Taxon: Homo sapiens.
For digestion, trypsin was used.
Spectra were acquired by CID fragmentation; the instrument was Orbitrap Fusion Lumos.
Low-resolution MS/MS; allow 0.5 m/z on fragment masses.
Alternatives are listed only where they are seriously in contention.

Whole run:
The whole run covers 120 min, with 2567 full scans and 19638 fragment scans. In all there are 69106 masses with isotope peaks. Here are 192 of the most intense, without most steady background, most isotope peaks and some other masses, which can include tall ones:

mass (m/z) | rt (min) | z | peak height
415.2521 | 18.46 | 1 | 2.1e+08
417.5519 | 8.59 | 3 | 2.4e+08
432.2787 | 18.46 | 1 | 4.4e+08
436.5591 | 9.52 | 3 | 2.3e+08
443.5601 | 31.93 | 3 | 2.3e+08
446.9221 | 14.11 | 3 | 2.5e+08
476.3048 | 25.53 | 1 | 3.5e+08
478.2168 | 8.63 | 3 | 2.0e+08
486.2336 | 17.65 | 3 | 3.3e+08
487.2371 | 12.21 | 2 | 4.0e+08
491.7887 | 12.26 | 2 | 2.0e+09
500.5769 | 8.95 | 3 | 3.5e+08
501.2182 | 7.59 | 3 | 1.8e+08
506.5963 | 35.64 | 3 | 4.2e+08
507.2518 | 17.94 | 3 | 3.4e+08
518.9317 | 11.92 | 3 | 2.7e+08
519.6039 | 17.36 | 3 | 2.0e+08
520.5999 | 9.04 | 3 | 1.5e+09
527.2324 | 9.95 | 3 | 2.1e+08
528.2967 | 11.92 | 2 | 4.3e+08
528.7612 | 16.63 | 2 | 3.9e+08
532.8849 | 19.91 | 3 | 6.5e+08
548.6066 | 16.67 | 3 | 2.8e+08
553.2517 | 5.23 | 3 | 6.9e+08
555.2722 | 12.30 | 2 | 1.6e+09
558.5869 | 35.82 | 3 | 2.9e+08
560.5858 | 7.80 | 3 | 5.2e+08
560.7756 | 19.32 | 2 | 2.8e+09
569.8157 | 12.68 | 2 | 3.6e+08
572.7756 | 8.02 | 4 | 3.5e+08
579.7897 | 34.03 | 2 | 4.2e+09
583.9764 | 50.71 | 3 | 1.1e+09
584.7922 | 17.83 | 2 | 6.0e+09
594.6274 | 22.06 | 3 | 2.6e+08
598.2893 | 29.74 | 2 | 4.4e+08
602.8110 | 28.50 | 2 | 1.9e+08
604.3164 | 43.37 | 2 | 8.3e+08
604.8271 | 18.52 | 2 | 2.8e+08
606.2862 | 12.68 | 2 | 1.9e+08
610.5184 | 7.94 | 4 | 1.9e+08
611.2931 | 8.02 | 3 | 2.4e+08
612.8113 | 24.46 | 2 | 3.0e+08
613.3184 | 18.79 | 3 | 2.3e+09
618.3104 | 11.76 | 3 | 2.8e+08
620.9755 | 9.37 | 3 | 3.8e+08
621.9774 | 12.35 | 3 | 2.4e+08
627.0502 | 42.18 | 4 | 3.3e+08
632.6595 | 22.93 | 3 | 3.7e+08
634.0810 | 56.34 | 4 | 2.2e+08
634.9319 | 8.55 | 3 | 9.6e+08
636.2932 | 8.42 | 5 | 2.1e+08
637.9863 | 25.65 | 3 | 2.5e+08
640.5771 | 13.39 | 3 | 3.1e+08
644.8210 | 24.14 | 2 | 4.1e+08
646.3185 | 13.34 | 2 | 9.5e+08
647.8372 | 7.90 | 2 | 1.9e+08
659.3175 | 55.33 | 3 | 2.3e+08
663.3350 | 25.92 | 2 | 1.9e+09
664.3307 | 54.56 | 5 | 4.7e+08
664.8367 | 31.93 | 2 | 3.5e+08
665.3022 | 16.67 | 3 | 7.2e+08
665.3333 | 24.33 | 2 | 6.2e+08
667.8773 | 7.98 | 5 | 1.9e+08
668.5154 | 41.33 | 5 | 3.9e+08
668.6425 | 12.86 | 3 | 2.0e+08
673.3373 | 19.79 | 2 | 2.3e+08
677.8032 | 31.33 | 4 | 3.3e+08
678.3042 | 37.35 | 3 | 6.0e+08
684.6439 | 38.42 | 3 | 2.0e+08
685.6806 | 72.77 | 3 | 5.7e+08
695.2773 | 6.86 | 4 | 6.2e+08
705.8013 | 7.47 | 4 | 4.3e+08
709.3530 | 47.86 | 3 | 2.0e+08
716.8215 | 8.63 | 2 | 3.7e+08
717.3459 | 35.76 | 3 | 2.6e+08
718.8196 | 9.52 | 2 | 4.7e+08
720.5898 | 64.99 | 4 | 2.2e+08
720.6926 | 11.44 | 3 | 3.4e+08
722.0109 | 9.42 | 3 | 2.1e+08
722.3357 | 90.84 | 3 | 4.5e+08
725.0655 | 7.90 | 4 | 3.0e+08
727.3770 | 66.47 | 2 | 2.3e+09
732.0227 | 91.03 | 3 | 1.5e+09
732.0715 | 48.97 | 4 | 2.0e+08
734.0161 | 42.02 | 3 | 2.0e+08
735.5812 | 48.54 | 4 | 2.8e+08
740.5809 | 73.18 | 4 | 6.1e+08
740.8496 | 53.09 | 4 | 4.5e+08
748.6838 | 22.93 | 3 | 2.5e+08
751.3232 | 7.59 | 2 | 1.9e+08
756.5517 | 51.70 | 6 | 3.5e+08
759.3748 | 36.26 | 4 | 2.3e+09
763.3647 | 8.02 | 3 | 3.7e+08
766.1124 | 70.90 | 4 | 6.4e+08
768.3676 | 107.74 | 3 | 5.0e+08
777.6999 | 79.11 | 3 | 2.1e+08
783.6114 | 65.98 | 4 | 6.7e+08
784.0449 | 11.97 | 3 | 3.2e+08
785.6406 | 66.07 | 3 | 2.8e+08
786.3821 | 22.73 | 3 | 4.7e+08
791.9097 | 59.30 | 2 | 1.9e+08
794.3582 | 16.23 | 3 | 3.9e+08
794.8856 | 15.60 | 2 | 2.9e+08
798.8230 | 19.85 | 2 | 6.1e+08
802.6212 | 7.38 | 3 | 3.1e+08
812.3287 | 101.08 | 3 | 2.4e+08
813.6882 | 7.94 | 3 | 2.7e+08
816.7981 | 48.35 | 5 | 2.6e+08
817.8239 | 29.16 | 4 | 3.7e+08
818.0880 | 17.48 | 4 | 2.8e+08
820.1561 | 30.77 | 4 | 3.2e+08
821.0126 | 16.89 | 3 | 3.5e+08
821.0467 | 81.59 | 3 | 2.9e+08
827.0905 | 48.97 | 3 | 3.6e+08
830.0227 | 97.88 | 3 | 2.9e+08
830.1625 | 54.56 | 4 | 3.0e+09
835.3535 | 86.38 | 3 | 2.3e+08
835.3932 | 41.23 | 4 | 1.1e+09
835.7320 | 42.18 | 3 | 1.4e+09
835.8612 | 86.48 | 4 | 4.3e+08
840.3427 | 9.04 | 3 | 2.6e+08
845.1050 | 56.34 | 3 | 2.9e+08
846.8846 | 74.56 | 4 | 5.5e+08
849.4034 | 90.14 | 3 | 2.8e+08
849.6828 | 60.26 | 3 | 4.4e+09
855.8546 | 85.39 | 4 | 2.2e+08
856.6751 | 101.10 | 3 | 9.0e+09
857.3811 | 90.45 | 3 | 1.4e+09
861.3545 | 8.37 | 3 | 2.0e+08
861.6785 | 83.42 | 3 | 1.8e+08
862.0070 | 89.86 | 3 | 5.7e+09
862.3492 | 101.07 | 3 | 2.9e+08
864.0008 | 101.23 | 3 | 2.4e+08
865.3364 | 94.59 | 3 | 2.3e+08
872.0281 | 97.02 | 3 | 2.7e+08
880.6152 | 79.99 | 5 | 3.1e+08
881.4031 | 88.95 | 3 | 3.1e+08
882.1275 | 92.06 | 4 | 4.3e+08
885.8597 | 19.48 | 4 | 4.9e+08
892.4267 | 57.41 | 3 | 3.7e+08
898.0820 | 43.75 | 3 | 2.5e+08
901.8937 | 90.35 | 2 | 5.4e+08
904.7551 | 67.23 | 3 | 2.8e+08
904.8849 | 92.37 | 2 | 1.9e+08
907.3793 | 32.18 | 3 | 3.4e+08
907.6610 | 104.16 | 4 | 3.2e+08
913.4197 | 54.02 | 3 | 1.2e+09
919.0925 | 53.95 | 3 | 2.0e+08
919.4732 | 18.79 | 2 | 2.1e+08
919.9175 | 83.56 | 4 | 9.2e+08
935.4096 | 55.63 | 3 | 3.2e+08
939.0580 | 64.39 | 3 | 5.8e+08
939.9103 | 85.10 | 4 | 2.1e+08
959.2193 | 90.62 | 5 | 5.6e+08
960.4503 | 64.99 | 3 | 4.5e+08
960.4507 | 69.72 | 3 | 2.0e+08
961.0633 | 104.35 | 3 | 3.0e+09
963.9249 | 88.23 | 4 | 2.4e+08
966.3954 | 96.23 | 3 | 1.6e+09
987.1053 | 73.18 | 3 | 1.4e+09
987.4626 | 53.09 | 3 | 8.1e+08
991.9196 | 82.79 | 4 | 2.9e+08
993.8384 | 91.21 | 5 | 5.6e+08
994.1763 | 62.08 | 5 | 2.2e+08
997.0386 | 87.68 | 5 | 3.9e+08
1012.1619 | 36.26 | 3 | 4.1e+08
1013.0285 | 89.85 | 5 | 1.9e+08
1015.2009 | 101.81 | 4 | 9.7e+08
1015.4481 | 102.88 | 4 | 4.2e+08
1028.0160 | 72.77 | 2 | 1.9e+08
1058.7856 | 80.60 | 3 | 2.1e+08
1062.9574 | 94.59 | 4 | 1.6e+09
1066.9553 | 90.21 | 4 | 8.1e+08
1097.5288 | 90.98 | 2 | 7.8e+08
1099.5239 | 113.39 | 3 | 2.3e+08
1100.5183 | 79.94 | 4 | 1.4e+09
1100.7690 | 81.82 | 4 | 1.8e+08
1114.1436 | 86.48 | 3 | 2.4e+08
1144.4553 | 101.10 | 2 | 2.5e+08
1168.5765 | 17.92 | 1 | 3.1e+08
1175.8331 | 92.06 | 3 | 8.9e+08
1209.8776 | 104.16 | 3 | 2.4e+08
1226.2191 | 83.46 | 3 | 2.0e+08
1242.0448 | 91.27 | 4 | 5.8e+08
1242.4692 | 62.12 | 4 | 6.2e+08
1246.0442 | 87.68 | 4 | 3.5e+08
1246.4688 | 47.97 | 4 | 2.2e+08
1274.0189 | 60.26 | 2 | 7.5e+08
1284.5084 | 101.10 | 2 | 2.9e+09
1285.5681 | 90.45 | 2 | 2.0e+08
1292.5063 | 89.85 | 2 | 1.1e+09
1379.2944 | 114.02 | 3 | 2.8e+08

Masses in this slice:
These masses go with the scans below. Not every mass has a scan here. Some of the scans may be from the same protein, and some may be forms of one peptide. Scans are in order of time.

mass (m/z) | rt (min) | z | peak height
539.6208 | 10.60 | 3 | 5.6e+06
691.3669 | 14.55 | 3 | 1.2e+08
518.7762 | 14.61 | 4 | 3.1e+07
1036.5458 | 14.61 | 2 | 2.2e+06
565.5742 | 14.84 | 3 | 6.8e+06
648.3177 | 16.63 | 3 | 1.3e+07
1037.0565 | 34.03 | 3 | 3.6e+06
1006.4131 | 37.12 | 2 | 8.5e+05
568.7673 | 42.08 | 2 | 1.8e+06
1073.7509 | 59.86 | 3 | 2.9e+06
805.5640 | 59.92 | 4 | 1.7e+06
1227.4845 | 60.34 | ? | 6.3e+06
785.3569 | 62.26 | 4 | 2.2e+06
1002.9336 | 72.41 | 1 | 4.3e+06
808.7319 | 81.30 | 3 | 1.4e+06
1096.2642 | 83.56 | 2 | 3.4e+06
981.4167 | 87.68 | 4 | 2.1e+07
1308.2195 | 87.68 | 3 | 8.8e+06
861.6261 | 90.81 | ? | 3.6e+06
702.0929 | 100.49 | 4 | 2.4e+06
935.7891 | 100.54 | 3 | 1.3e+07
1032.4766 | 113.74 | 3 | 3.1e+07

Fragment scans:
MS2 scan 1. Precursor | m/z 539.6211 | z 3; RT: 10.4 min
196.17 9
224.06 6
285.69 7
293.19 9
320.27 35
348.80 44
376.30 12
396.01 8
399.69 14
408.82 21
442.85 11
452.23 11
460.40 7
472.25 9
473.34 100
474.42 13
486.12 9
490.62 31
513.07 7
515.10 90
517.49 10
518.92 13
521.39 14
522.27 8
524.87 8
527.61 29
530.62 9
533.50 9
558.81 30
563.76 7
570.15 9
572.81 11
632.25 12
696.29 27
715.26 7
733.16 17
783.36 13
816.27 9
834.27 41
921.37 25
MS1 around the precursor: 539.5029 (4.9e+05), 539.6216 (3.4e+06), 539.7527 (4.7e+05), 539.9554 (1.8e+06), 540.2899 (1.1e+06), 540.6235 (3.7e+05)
Interpreted peaks:
ion	m/z
y1 +K[TMT6plex]	376.30
y2 +P	473.34
y3 +P	570.15
y3^2	285.69
y4^2 +S[Dehydrated]	320.27
y5 +G	696.29
y5^2	348.80
y6 +S	783.36
y7^2 +T	442.85
b4	632.25
b5 +T	733.16
b6 +T	834.27
b7 +S	921.37
b10^2 +GS[Dehydrated]P	572.81
b5-H2O	715.26
b6-H2O	816.27
b6-H2O^2	408.82
b7-H2O^2	452.23
b9-H2O^2	515.10
b10-H2O^2	563.76
y2 M+1	474.42
Possible identities: {"[TMT6plex]-ASEDTTSGS[Dehydrated]PPK[TMT6plex]": "80%", "[TMT6plex]-ASEDTTS[Dehydrated]GSPPK[TMT6plex]": "5%", "other": "15%"}
The doubt is over which residue is modified.
Source protein: Apoptosis inhibitor 5 (API5, Q9BZZ5)

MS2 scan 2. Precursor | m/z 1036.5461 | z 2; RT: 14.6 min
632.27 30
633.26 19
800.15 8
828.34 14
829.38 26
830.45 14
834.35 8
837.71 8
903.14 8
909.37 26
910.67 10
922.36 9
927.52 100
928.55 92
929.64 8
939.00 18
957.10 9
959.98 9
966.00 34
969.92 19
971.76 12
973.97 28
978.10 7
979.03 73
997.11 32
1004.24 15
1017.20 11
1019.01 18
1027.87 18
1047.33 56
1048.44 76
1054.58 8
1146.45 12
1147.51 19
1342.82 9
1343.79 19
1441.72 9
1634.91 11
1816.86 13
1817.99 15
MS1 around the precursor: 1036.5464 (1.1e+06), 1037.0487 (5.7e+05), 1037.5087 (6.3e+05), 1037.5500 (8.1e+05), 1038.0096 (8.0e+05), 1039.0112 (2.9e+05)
Interpreted peaks:
ion	m/z
y4	927.52
b4	632.27
b6 +TT	834.35
b8 +SG	978.10
y4-NH3	910.67
y9-H3PO4	1342.82
y12-H3PO4^2	837.71
b7-H2O	903.14
b9-H3PO4	1047.33
b12-H3PO4^2	800.15
Possible identities: {"[TMT6plex]-ASEDTTSGS[Phospho]PPK[TMT6plex]K[TMT6plex]": "95%"}
Source protein: Apoptosis inhibitor 5 (API5, Q9BZZ5)

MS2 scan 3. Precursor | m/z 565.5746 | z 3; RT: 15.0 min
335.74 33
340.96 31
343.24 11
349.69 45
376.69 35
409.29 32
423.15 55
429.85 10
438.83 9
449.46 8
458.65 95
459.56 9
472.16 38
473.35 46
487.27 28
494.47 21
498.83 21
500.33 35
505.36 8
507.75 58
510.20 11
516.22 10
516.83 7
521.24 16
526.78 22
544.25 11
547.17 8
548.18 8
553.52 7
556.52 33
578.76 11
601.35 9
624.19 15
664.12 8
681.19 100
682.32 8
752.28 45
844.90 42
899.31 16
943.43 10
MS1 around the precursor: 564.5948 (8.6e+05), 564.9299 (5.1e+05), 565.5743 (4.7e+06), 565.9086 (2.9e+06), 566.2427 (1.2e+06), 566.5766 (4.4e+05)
Interpreted peaks:
ion	m/z
y3 +PAR	343.24
y4 +S[Phospho]	510.20
y5 +N	624.19
y6 +G	681.19
y7 +A	752.28
y7^2	376.69
y8 +F	899.31
b7	943.43
b7^2	472.16
b8^2 +A	507.75
y6-NH3	664.12
b5-H3PO4	601.35
b7-H3PO4^2	423.15
b8-H3PO4^2	458.65
b9-H3PO4^2	487.27
b10-H3PO4^2	544.25
y9^2 or b8-H2O^2	498.83
y6 M+1	682.32
Possible identities: {"[TMT6plex]-TGSGS[Phospho]PFAGNS[Phospho]PAR": "60%", "[TMT6plex]-T[Phospho]GSGSPFAGNS[Phospho]PAR": "25%", "[TMT6plex]-TGS[Phospho]GSPFAGNS[Phospho]PAR": "15%"}
The doubt is over which residue is modified.
Source protein: Zinc finger CCCH domain-containing protein 4 (ZC3H4, Q9UPT8)

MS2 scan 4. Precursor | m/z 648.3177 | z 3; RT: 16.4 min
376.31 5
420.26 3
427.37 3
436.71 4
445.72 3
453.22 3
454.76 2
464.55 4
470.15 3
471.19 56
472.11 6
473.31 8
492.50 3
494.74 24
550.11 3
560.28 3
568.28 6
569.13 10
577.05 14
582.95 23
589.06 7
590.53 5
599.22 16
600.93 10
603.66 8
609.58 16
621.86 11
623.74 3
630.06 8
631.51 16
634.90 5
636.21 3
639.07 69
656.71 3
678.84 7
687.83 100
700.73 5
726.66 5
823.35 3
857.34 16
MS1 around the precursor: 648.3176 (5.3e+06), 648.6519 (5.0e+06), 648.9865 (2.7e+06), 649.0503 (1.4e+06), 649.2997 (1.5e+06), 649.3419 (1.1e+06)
Interpreted peaks:
ion	m/z
y1 +K[TMT6plex]	376.31
y2 +P	473.31
y3 +S	560.28
y4 +A	631.51
y6 +PE	857.34
y10^2	687.83
b3 +[TMT6plex]-GTT[Phospho]	569.13
b3-H3PO4	471.19
b4-H3PO4	568.28
b7-H3PO4^2	494.74
y10-H3PO4^2 or y9^2	639.07
b3-H3PO4 M+1	472.11
Possible identities: {"[TMT6plex]-GTT[Phospho]PPRS[Phospho]PEASPK[TMT6plex]": "75%", "[TMT6plex]-GT[Phospho]TPPRS[Phospho]PEASPK[TMT6plex]": "25%"}
The doubt is over which residue is modified.
Source protein: Junctophilin-1 (JPH1, Q9HDC5)

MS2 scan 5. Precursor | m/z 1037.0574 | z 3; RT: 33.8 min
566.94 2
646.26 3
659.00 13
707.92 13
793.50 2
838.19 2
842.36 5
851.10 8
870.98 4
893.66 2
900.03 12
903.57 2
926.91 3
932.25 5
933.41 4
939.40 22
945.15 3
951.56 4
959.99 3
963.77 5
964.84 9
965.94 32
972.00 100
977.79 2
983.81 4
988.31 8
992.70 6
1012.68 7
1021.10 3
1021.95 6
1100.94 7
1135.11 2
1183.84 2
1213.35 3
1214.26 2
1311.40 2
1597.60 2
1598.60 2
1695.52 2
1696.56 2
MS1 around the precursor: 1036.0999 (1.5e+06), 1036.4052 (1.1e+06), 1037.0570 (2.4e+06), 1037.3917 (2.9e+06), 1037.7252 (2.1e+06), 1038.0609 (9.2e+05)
Interpreted peaks:
ion	m/z
y9	988.31
y11 +S[Phospho]R	1311.40
y15	1695.52
b3 +[TMT6plex]-DWD	646.26
b5^2 +K[TMT6plex]E	566.94
b10^2	842.36
b11^2 +D	900.03
b19^3	903.57
y11-H3PO4	1213.35
y15-H3PO4	1597.60
b7-H3PO4^2	659.00
b11-H3PO4^2	851.10
b13-H3PO4^2	1012.68
b14-H2O^2	1100.94
b19-H3PO4^3	870.98
b21-H3PO4^3	964.84
b7^2 or b14-H3PO4^3	707.92
y11-H3PO4 M+1	1214.26
y15-H3PO4 M+1	1598.60
y15 M+1	1696.56
Possible identities: {"[TMT6plex]-DWDK[TMT6plex]ES[Phospho]DGPDDS[Phospho]RPESASDS[Phospho]DT": "15%", "[TMT6plex]-DWDK[TMT6plex]ES[Phospho]DGPDDS[Phospho]RPESAS[Phospho]DSDT": "15%", "[TMT6plex]-DWDK[TMT6plex]ES[Phospho]DGPDDS[Phospho]RPES[Phospho]ASDSDT": "15%", "[TMT6plex]-DWDK[TMT6plex]ES[Phospho]DGPDDS[Phospho]RPESASDSDT[Phospho]": "10%", "other": "45%"}
The doubt is over which residue is modified.
Source protein: RRP15-like protein (RRP15, Q9Y3B9), if the peptide is right

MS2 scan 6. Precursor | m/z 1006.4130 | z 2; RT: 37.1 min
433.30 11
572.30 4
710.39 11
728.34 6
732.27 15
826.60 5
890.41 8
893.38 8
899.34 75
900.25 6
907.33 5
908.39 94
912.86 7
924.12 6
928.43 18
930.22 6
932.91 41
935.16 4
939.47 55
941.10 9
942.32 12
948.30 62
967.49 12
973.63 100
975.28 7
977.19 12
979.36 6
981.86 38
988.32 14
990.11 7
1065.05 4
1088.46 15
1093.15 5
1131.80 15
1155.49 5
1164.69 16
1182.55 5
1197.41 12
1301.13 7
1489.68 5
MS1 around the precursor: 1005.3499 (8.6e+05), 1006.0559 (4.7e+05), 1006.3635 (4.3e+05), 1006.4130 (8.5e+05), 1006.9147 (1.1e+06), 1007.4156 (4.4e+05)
Interpreted peaks:
ion	m/z
y4	572.30
y7 +ISS[Phospho]	939.47
b5	732.27
b6 +S[Phospho]	899.34
y6-H3PO4	728.34
y8-H3PO4	928.43
y10-H3PO4	1182.55
b8-H3PO4	975.28
b9-H3PO4	1088.46
b12-H3PO4	1489.68
b6 M+1	900.25
Possible identities: {"[TMT6plex]-TQTGDS[Phospho]SSISS[Phospho]FSYR": "30%", "[TMT6plex]-TQTGDS[Phospho]SSIS[Phospho]SFSYR": "25%", "[TMT6plex]-TQTGDSS[Phospho]SISS[Phospho]FSYR": "10%", "[TMT6plex]-TQTGDSS[Phospho]SIS[Phospho]SFSYR": "10%", "other": "25%"}
The doubt is over which residue is modified.
Source protein: GRIP1-associated protein 1 (GRIPAP1, Q4V328), if the peptide is right

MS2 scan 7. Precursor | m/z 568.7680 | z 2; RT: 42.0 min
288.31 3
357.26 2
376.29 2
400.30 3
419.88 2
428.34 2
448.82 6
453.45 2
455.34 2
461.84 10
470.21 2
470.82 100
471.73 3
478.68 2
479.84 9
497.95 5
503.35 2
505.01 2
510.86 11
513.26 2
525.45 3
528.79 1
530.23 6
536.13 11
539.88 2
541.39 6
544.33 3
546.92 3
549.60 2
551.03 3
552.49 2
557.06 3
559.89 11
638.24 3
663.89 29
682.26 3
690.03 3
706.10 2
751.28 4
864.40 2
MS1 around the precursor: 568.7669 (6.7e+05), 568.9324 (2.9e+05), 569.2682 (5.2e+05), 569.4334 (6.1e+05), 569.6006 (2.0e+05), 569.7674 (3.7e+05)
Interpreted peaks:
ion	m/z
y2 +LR	288.31
b4	682.26
y3-H3PO4	357.26
y4-H3PO4	428.34
y5-H3PO4	541.39
b2-H3PO4	400.30
b3-H3PO4	513.26
b5-H3PO4	751.28
b6-H3PO4	864.40
p-H2O^2	559.89
Possible identities: {"[TMT6plex]-TS[Phospho]LAS[Phospho]LR": "60%", "[TMT6plex]-T[Phospho]SLAS[Phospho]LR": "30%", "[TMT6plex]-TS[Phospho]IAS[Phospho]LR": "5%"}
Source protein: Junctophilin-1 (JPH1, Q9HDC5) (or a close relative)

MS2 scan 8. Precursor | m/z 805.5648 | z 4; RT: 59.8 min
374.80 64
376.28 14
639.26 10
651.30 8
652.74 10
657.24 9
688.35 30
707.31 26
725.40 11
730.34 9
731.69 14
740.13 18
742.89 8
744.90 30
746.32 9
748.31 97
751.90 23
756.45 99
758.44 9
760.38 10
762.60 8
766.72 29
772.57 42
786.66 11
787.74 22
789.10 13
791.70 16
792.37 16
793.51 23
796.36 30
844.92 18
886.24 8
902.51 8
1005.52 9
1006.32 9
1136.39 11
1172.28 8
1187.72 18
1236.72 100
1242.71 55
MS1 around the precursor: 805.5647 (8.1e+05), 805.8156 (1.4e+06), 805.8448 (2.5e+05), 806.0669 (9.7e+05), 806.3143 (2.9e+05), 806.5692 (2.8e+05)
Interpreted peaks:
ion	m/z
y1 +K[TMT6plex]	376.28
y3 +C[Carbamidomethyl]D	651.30
y4 +P	748.31
y4^2	374.80
y11^2	766.72
b4	792.37
b8^2	652.74
b9^2 +A	688.35
b10^2 +I	744.90
b12^2 +EA	844.92
b13^2 +D	902.51
b17^2	1136.39
b18^2 +A	1172.28
b19^2 +E	1236.72
y4-H2O	730.34
b9-H3PO4^2	639.26
b11-H3PO4^2	760.38
b19-H3PO4^2	1187.72
Possible identities: {"[TMT6plex]-DHFYS[Phospho]DDDAIEADS[Phospho]EGDAEPC[Carbamidomethyl]DK[TMT6plex]": "98%"}
Source protein: RRP15-like protein (RRP15, Q9Y3B9)

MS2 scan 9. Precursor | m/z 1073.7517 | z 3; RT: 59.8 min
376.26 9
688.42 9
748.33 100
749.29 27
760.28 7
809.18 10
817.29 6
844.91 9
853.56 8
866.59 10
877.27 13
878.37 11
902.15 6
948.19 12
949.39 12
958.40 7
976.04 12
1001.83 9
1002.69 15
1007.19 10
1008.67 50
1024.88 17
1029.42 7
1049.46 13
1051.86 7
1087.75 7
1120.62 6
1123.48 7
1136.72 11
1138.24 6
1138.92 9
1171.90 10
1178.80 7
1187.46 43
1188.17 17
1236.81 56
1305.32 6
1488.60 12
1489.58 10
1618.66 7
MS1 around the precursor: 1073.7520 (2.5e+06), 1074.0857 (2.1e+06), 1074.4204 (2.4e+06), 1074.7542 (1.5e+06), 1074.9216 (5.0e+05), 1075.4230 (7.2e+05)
The same neutral mass as scan 8, in a different charge state and at about the same time. Shared peaks include that scan's b9^2, b12^2, b13^2, b17^2, b18^2, b19^2, y1 and y4.
Interpreted peaks:
ion	m/z
y1 +K[TMT6plex]	376.26
y4 +PC[Carbamidomethyl]D	748.33
y5 +E	877.27
y6 +A	948.19
y8 +GD	1120.62
y13^2	866.59
y15^2 +AI	958.40
b9^2	688.42
b10 +I	1488.60
b11^2 +E	809.18
b12^2 +A	844.91
b13^2 +D	902.15
b17^2	1136.72
b18^2 +A	1171.90
b19^2 +E	1236.81
y13-H3PO4^2	817.29
y17-H3PO4^2	1024.88
b11-H3PO4^2	760.28
b13-H3PO4^2	853.56
b15-H3PO4^2	1001.83
b17-H3PO4^2	1087.75
b19-H3PO4^2	1187.46
y16-H2O^2 or y16-NH3^2	1007.19
y4 M+1	749.29
b10 M+1	1489.58
Possible identities: {"[TMT6plex]-DHFYS[Phospho]DDDAIEADS[Phospho]EGDAEPC[Carbamidomethyl]DK[TMT6plex]": "80%", "[TMT6plex]-DHFY[Phospho]SDDDAIEADS[Phospho]EGDAEPC[Carbamidomethyl]DK[TMT6plex]": "15%"}
The doubt is over which residue is modified.
Source protein: RRP15-like protein (RRP15, Q9Y3B9)

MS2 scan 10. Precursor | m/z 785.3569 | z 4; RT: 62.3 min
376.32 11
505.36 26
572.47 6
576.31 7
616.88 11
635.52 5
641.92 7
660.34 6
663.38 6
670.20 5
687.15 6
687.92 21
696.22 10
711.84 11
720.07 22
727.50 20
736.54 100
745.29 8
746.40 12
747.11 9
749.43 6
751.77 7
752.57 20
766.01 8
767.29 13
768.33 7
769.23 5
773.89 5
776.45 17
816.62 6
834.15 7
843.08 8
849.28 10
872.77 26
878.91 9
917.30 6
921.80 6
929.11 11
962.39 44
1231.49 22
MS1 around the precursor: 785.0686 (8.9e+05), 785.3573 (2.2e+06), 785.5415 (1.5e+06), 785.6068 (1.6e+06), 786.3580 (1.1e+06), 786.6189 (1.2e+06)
Interpreted peaks:
ion	m/z
y1 +K[TMT6plex]	376.32
y2 +E	505.36
y3 +A	576.31
y4 +S	663.38
y9^2	641.92
b9^2	616.88
b13^2	872.77
b14^2 +L	929.11
b4-H2O	670.20
Possible identities: {"[TMT6plex]-NQSEEQSEASS[Phospho]EQLDQFTQSAEK[TMT6plex]": "35%", "[TMT6plex]-NQSEEQSEASSEQLDQFT[Phospho]QSAEK[TMT6plex]": "20%", "[TMT6plex]-NQSEEQSEAS[Phospho]SEQLDQFTQSAEK[TMT6plex]": "10%", "[TMT6plex]-NQS[Phospho]EEQSEASSEQLDQFTQSAEK[TMT6plex]": "10%", "other": "25%"}
The doubt is over which residue is modified.
Source protein: Soluble lamin-associated protein of 75 kDa (FAM169A, Q9Y6X4), if the peptide is right

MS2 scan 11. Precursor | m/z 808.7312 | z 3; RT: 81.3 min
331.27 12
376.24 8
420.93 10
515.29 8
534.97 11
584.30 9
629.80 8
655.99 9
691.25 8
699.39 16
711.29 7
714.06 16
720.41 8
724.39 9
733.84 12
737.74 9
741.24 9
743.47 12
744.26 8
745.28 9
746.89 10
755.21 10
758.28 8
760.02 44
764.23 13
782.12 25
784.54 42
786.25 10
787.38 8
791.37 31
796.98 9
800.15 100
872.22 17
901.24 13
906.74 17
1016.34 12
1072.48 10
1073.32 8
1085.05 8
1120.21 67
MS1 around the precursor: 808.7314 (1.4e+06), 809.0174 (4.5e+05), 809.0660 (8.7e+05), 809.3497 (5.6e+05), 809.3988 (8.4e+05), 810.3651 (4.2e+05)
Interpreted peaks:
ion	m/z
y2 +RR	331.27
y7^2	420.93
y9^2 +VE	534.97
y11^2 +IE	655.99
y12^2 +E	720.41
y15^2 +SSE	872.22
b3 +[TMT6plex]-AVD	515.29
y6-NH3	724.39
y12-H2O^2	711.29
y16-H3PO4^2	906.74
b4-H3PO4	584.30
b6-H3PO4	758.28
b8-H3PO4	1016.34
b10-H3PO4^2	629.80
y6 or a5	741.24
Possible identities: {"[TMT6plex]-AVDS[Phospho]SSEEIEVEVPVVDRR": "60%", "[TMT6plex]-AVDSSS[Phospho]EEIEVEVPVVDRR": "30%", "[TMT6plex]-AVDSS[Phospho]SEEIEVEVPVVDRR": "10%"}
The doubt is over which residue is modified.
Source protein: Soluble lamin-associated protein of 75 kDa (FAM169A, Q9Y6X4)

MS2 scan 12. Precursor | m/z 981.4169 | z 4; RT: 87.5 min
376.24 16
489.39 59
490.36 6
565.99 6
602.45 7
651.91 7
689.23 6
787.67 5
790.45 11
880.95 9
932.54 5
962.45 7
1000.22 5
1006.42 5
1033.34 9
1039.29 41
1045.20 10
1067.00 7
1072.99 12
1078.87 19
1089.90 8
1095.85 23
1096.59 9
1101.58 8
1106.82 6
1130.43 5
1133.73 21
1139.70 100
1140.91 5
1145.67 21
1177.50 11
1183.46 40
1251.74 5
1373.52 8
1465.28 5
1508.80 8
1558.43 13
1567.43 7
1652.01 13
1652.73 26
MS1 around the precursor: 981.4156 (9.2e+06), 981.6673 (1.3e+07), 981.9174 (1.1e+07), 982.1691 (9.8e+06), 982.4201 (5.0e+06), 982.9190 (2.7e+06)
Interpreted peaks:
ion	m/z
y1 +K[TMT6plex]	376.24
y2 +L	489.39
y3 +I	602.45
y4 +S	689.23
y5 +T	790.45
y10	1177.50
y16^2	1000.22
b7	1130.43
b7^2	565.99
b9^2 +GD	651.91
b12^2 +TGN	787.67
b13^2 +W	880.95
b14^2 +Y	962.45
b20^2	1373.52
b25^2	1567.43
y17-H3PO4^2	1033.34
y17-H2O^2	1072.99
b27-H2O^2	1652.01
b25-H2O^2 or b25-NH3^2	1558.43
y2 M+1	490.36
Possible identities: {"[TMT6plex]-QDRENEEGDTGNWYS[Phospho]S[Phospho]DEDEGGSSVTSILK[TMT6plex]": "30%", "[TMT6plex]-QDRENEEGDTGNWYSSDEDEGGS[Phospho]S[Phospho]VTSILK[TMT6plex]": "15%", "[TMT6plex]-QDRENEEGDTGNWYSS[Phospho]DEDEGGS[Phospho]SVTSILK[TMT6plex]": "5%", "[TMT6plex]-QDRENEEGDTGNWYSS[Phospho]DEDEGGSS[Phospho]VTSILK[TMT6plex]": "5%", "other": "45%"}
The doubt is over which residue is modified.
Source protein: Zinc finger CCCH domain-containing protein 4 (ZC3H4, Q9UPT8), if the peptide is right

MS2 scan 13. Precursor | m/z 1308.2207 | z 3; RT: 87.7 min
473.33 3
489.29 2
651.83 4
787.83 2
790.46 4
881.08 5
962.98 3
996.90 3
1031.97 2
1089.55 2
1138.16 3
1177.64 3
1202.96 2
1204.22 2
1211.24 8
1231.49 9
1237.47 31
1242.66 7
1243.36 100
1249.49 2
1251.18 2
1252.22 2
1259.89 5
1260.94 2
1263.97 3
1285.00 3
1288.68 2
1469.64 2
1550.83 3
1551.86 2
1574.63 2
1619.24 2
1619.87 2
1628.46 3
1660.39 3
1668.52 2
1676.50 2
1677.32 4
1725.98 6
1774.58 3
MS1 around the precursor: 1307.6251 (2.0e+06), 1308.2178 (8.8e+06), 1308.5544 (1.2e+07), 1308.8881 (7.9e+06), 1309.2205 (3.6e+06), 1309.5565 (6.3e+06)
Interpreted peaks:
ion	m/z
y2 +LK[TMT6plex]	489.29
y5 +TSI	790.46
y10	1177.64
y13 +EDE	1550.83
y28^2	1725.98
b2 +[TMT6plex]-QD	473.33
b9^2	651.83
b12 +TGN	1574.63
b13^2 +W	881.08
y11-H2O	1288.68
y20-H3PO4^2	1211.24
b15-H3PO4^2	996.90
b17-H3PO4^2	1138.16
b18-NH3^2	1243.36
b19-H3PO4^2	1259.89
y13 M+1	1551.86
Possible identities: {"[TMT6plex]-QDRENEEGDTGNWYS[Phospho]S[Phospho]DEDEGGSSVTSILK[TMT6plex]": "70%", "[TMT6plex]-QDRENEEGDTGNWY[Phospho]S[Phospho]SDEDEGGSSVTSILK[TMT6plex]": "5%", "other": "25%"}
The doubt is over which residue is modified.
Source protein: Zinc finger CCCH domain-containing protein 4 (ZC3H4, Q9UPT8), if the peptide is right

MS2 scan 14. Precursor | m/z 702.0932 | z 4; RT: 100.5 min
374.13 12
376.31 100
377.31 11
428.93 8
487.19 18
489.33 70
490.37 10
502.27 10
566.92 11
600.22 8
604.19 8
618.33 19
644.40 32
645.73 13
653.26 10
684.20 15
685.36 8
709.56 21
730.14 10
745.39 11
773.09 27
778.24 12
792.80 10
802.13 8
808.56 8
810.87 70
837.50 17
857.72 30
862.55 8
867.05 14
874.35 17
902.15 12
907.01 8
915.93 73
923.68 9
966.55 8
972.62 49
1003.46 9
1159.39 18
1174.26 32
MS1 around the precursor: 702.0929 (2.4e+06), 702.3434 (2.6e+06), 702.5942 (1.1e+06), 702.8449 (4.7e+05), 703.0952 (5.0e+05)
Interpreted peaks:
ion	m/z
y1 +K[TMT6plex]	376.31
y2 +L	489.33
y3 +E	618.33
y4^2 +E	374.13
y5 +D	862.55
y9^2	645.73
y12^2 +DS[Phospho]T	837.50
y13^2 +E	902.15
y14^2 +E	966.55
b4	644.40
b5 +T	745.39
b6 +E	874.35
b7 +E	1003.46
b8^2 +E	566.92
b12^2	802.13
b14^2 +EV	915.93
b15^2 +L	972.62
b18^2 +DEE	1159.39
b11-H3PO4^2	709.56
b12-H2O^2	792.80
b14-H3PO4^2	867.05
b14-H2O^2	907.01
b15-H3PO4^2	923.68
y1 M+1	377.31
y2 M+1	490.37
Possible identities: {"[TMT6plex]-TSLITEEEDS[Phospho]TSEVLDEELK[TMT6plex]": "55%", "[TMT6plex]-TSLITEEEDSTS[Phospho]EVLDEELK[TMT6plex]": "25%", "[TMT6plex]-TSLITEEEDST[Phospho]SEVLDEELK[TMT6plex]": "20%"}
The doubt is over which residue is modified.
Source protein: Soluble lamin-associated protein of 75 kDa (FAM169A, Q9Y6X4)

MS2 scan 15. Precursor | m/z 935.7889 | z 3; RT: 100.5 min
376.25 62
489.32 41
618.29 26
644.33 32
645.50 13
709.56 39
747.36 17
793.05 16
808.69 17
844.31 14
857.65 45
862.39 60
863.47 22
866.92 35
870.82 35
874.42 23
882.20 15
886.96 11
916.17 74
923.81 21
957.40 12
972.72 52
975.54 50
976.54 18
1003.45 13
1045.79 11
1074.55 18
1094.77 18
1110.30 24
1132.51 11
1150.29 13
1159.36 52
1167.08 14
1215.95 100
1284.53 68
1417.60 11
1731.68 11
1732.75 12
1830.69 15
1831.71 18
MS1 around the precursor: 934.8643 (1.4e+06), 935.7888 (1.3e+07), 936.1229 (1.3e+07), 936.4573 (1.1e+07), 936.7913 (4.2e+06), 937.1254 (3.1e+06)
Interpreted peaks:
ion	m/z
y1 +K[TMT6plex]	376.25
y2 +L	489.32
y3 +E	618.29
y4 +E	747.36
y5 +D	862.39
y6 +L	975.54
y7 +V	1074.55
b4	644.33
b6 +TE	874.42
b7 +E	1003.45
b8 +E	1132.51
b13	1731.68
b14 +V	1830.69
b14^2	916.17
b15^2 +L	972.72
b17^2 +DE	1094.77
b18^2 +E	1159.36
b19^2 +L	1215.95
y5-H2O	844.31
b11-H3PO4	1417.60
b11-H3PO4^2	709.56
b12-H2O^2	793.05
b15-H3PO4^2	923.81
b17-H3PO4^2	1045.79
b18-H3PO4^2	1110.30
y14-H2O^2 or y6-H2O	957.40
b4 M+1	645.50
y5 M+1	863.47
y6 M+1	976.54
b14 M+1	1831.71
Possible identities: {"[TMT6plex]-TSLITEEEDS[Phospho]TSEVLDEELK[TMT6plex]": "70%", "[TMT6plex]-TSLITEEEDST[Phospho]SEVLDEELK[TMT6plex]": "15%", "[TMT6plex]-TSLITEEEDSTS[Phospho]EVLDEELK[TMT6plex]": "15%"}
The doubt is over which residue is modified.
Source protein: Soluble lamin-associated protein of 75 kDa (FAM169A, Q9Y6X4)

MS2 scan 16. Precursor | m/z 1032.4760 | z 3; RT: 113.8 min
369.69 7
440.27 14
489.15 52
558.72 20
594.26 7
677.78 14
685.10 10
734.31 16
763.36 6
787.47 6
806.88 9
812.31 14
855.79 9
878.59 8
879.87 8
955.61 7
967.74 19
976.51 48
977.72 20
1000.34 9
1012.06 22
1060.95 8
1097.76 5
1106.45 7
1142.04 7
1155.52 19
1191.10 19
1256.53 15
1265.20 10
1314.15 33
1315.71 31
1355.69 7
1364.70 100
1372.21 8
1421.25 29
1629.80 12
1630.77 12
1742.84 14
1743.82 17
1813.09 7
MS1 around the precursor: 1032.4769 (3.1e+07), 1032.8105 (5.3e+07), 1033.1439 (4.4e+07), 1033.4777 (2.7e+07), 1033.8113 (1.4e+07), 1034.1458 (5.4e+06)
Interpreted peaks:
ion	m/z
y10	976.51
y10^2	489.15
y12^2 +PL	594.26
y13^2 +S[Phospho]	677.78
y14^2 +L	734.31
y15^2 +R	812.31
y16^2 +S	855.79
y20^2	1097.76
y21^2 +D	1155.52
b8	787.47
b15	1629.80
b16 +L	1742.84
b19^2 +S[Phospho]PL	1060.95
y10-H3PO4	878.59
y14-H3PO4^2	685.10
y15-H3PO4^2	763.36
y18-H2O^2	967.74
y21-H3PO4^2	1106.45
y22-H3PO4^2	1142.04
y23^2 or b12-NH3	1256.53
b15 M+1	1630.77
b16 M+1	1743.82
Possible identities: {"[Acetyl]-AAAITDMADLEELSRLS[Phospho]PLPPGS[Phospho]PGSAAR": "80%", "[Acetyl]-AAAITDMADLEELSRLS[Phospho]PLPPGSPGS[Phospho]AAR": "5%", "other": "15%"}
The doubt is over which residue is modified.
Source protein: Zinc finger protein AEBP2 (AEBP2, Q6ZN18)

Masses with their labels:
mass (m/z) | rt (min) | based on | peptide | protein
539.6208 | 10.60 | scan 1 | [TMT6plex]-ASEDTTSGS[Dehydrated]PPK[TMT6plex] (site uncertain) | API5
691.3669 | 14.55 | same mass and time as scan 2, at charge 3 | [TMT6plex]-ASEDTTSGS[Phospho]PPK[TMT6plex]K[TMT6plex] | API5
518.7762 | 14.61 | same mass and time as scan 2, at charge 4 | [TMT6plex]-ASEDTTSGS[Phospho]PPK[TMT6plex]K[TMT6plex] | API5
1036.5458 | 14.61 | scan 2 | [TMT6plex]-ASEDTTSGS[Phospho]PPK[TMT6plex]K[TMT6plex] | API5
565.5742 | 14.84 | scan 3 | [TMT6plex]-TGSGS[Phospho]PFAGNS[Phospho]PAR (site uncertain) | ZC3H4
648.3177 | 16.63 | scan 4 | [TMT6plex]-GTT[Phospho]PPRS[Phospho]PEASPK[TMT6plex] (site uncertain) | JPH1
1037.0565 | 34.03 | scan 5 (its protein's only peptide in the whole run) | [TMT6plex]-DWDK[TMT6plex]ES[Phospho]DGPDDS[Phospho]RPESASDS[Phospho]DT (only a guess) | RRP15, if the peptide is right (rests on one peptide)
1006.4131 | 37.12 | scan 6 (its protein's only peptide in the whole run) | [TMT6plex]-TQTGDS[Phospho]SSISS[Phospho]FSYR (only a guess) | GRIPAP1, if the peptide is right (rests on one peptide)
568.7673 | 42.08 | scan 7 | [TMT6plex]-TS[Phospho]LAS[Phospho]LR (site uncertain) | JPH1 (or a close relative)
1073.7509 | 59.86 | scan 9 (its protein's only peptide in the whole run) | [TMT6plex]-DHFYS[Phospho]DDDAIEADS[Phospho]EGDAEPC[Carbamidomethyl]DK[TMT6plex] (site uncertain) | RRP15 (rests on one peptide)
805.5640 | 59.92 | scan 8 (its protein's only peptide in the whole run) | [TMT6plex]-DHFYS[Phospho]DDDAIEADS[Phospho]EGDAEPC[Carbamidomethyl]DK[TMT6plex] | RRP15 (rests on one peptide)
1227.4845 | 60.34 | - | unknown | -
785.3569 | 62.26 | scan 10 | [TMT6plex]-NQSEEQSEASS[Phospho]EQLDQFTQSAEK[TMT6plex] (only a guess) | FAM169A, if the peptide is right
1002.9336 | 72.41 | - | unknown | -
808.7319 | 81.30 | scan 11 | [TMT6plex]-AVDS[Phospho]SSEEIEVEVPVVDRR (site uncertain) | FAM169A
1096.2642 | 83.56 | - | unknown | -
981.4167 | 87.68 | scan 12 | [TMT6plex]-QDRENEEGDTGNWYS[Phospho]S[Phospho]DEDEGGSSVTSILK[TMT6plex] (only a guess) | ZC3H4, if the peptide is right
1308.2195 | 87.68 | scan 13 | [TMT6plex]-QDRENEEGDTGNWYS[Phospho]S[Phospho]DEDEGGSSVTSILK[TMT6plex] (uncertain) | ZC3H4, if the peptide is right
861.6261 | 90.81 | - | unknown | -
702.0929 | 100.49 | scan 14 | [TMT6plex]-TSLITEEEDS[Phospho]TSEVLDEELK[TMT6plex] (site uncertain) | FAM169A
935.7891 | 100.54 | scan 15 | [TMT6plex]-TSLITEEEDS[Phospho]TSEVLDEELK[TMT6plex] (site uncertain) | FAM169A
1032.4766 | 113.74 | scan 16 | [Acetyl]-AAAITDMADLEELSRLS[Phospho]PLPPGS[Phospho]PGSAAR (site uncertain) | AEBP2

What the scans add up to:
- Scans 1 and 2: 2 peptides of Apoptosis inhibitor 5 (API5, Q9BZZ5). These scans cover residues 456-468 of its 524 residues.
- Scans 4 and 7: 2 peptides of Junctophilin-1 (JPH1, Q9HDC5). These scans cover residues 161-167 and 459-471 of its 661 residues. 1 of the peptides could also come from a close relative.
- Scans 11, 14 and 15: 2 peptides of Soluble lamin-associated protein of 75 kDa (FAM169A, Q9Y6X4). These scans cover residues 438-457 and 632-650 of its 670 residues. Scan 10 may belong here too.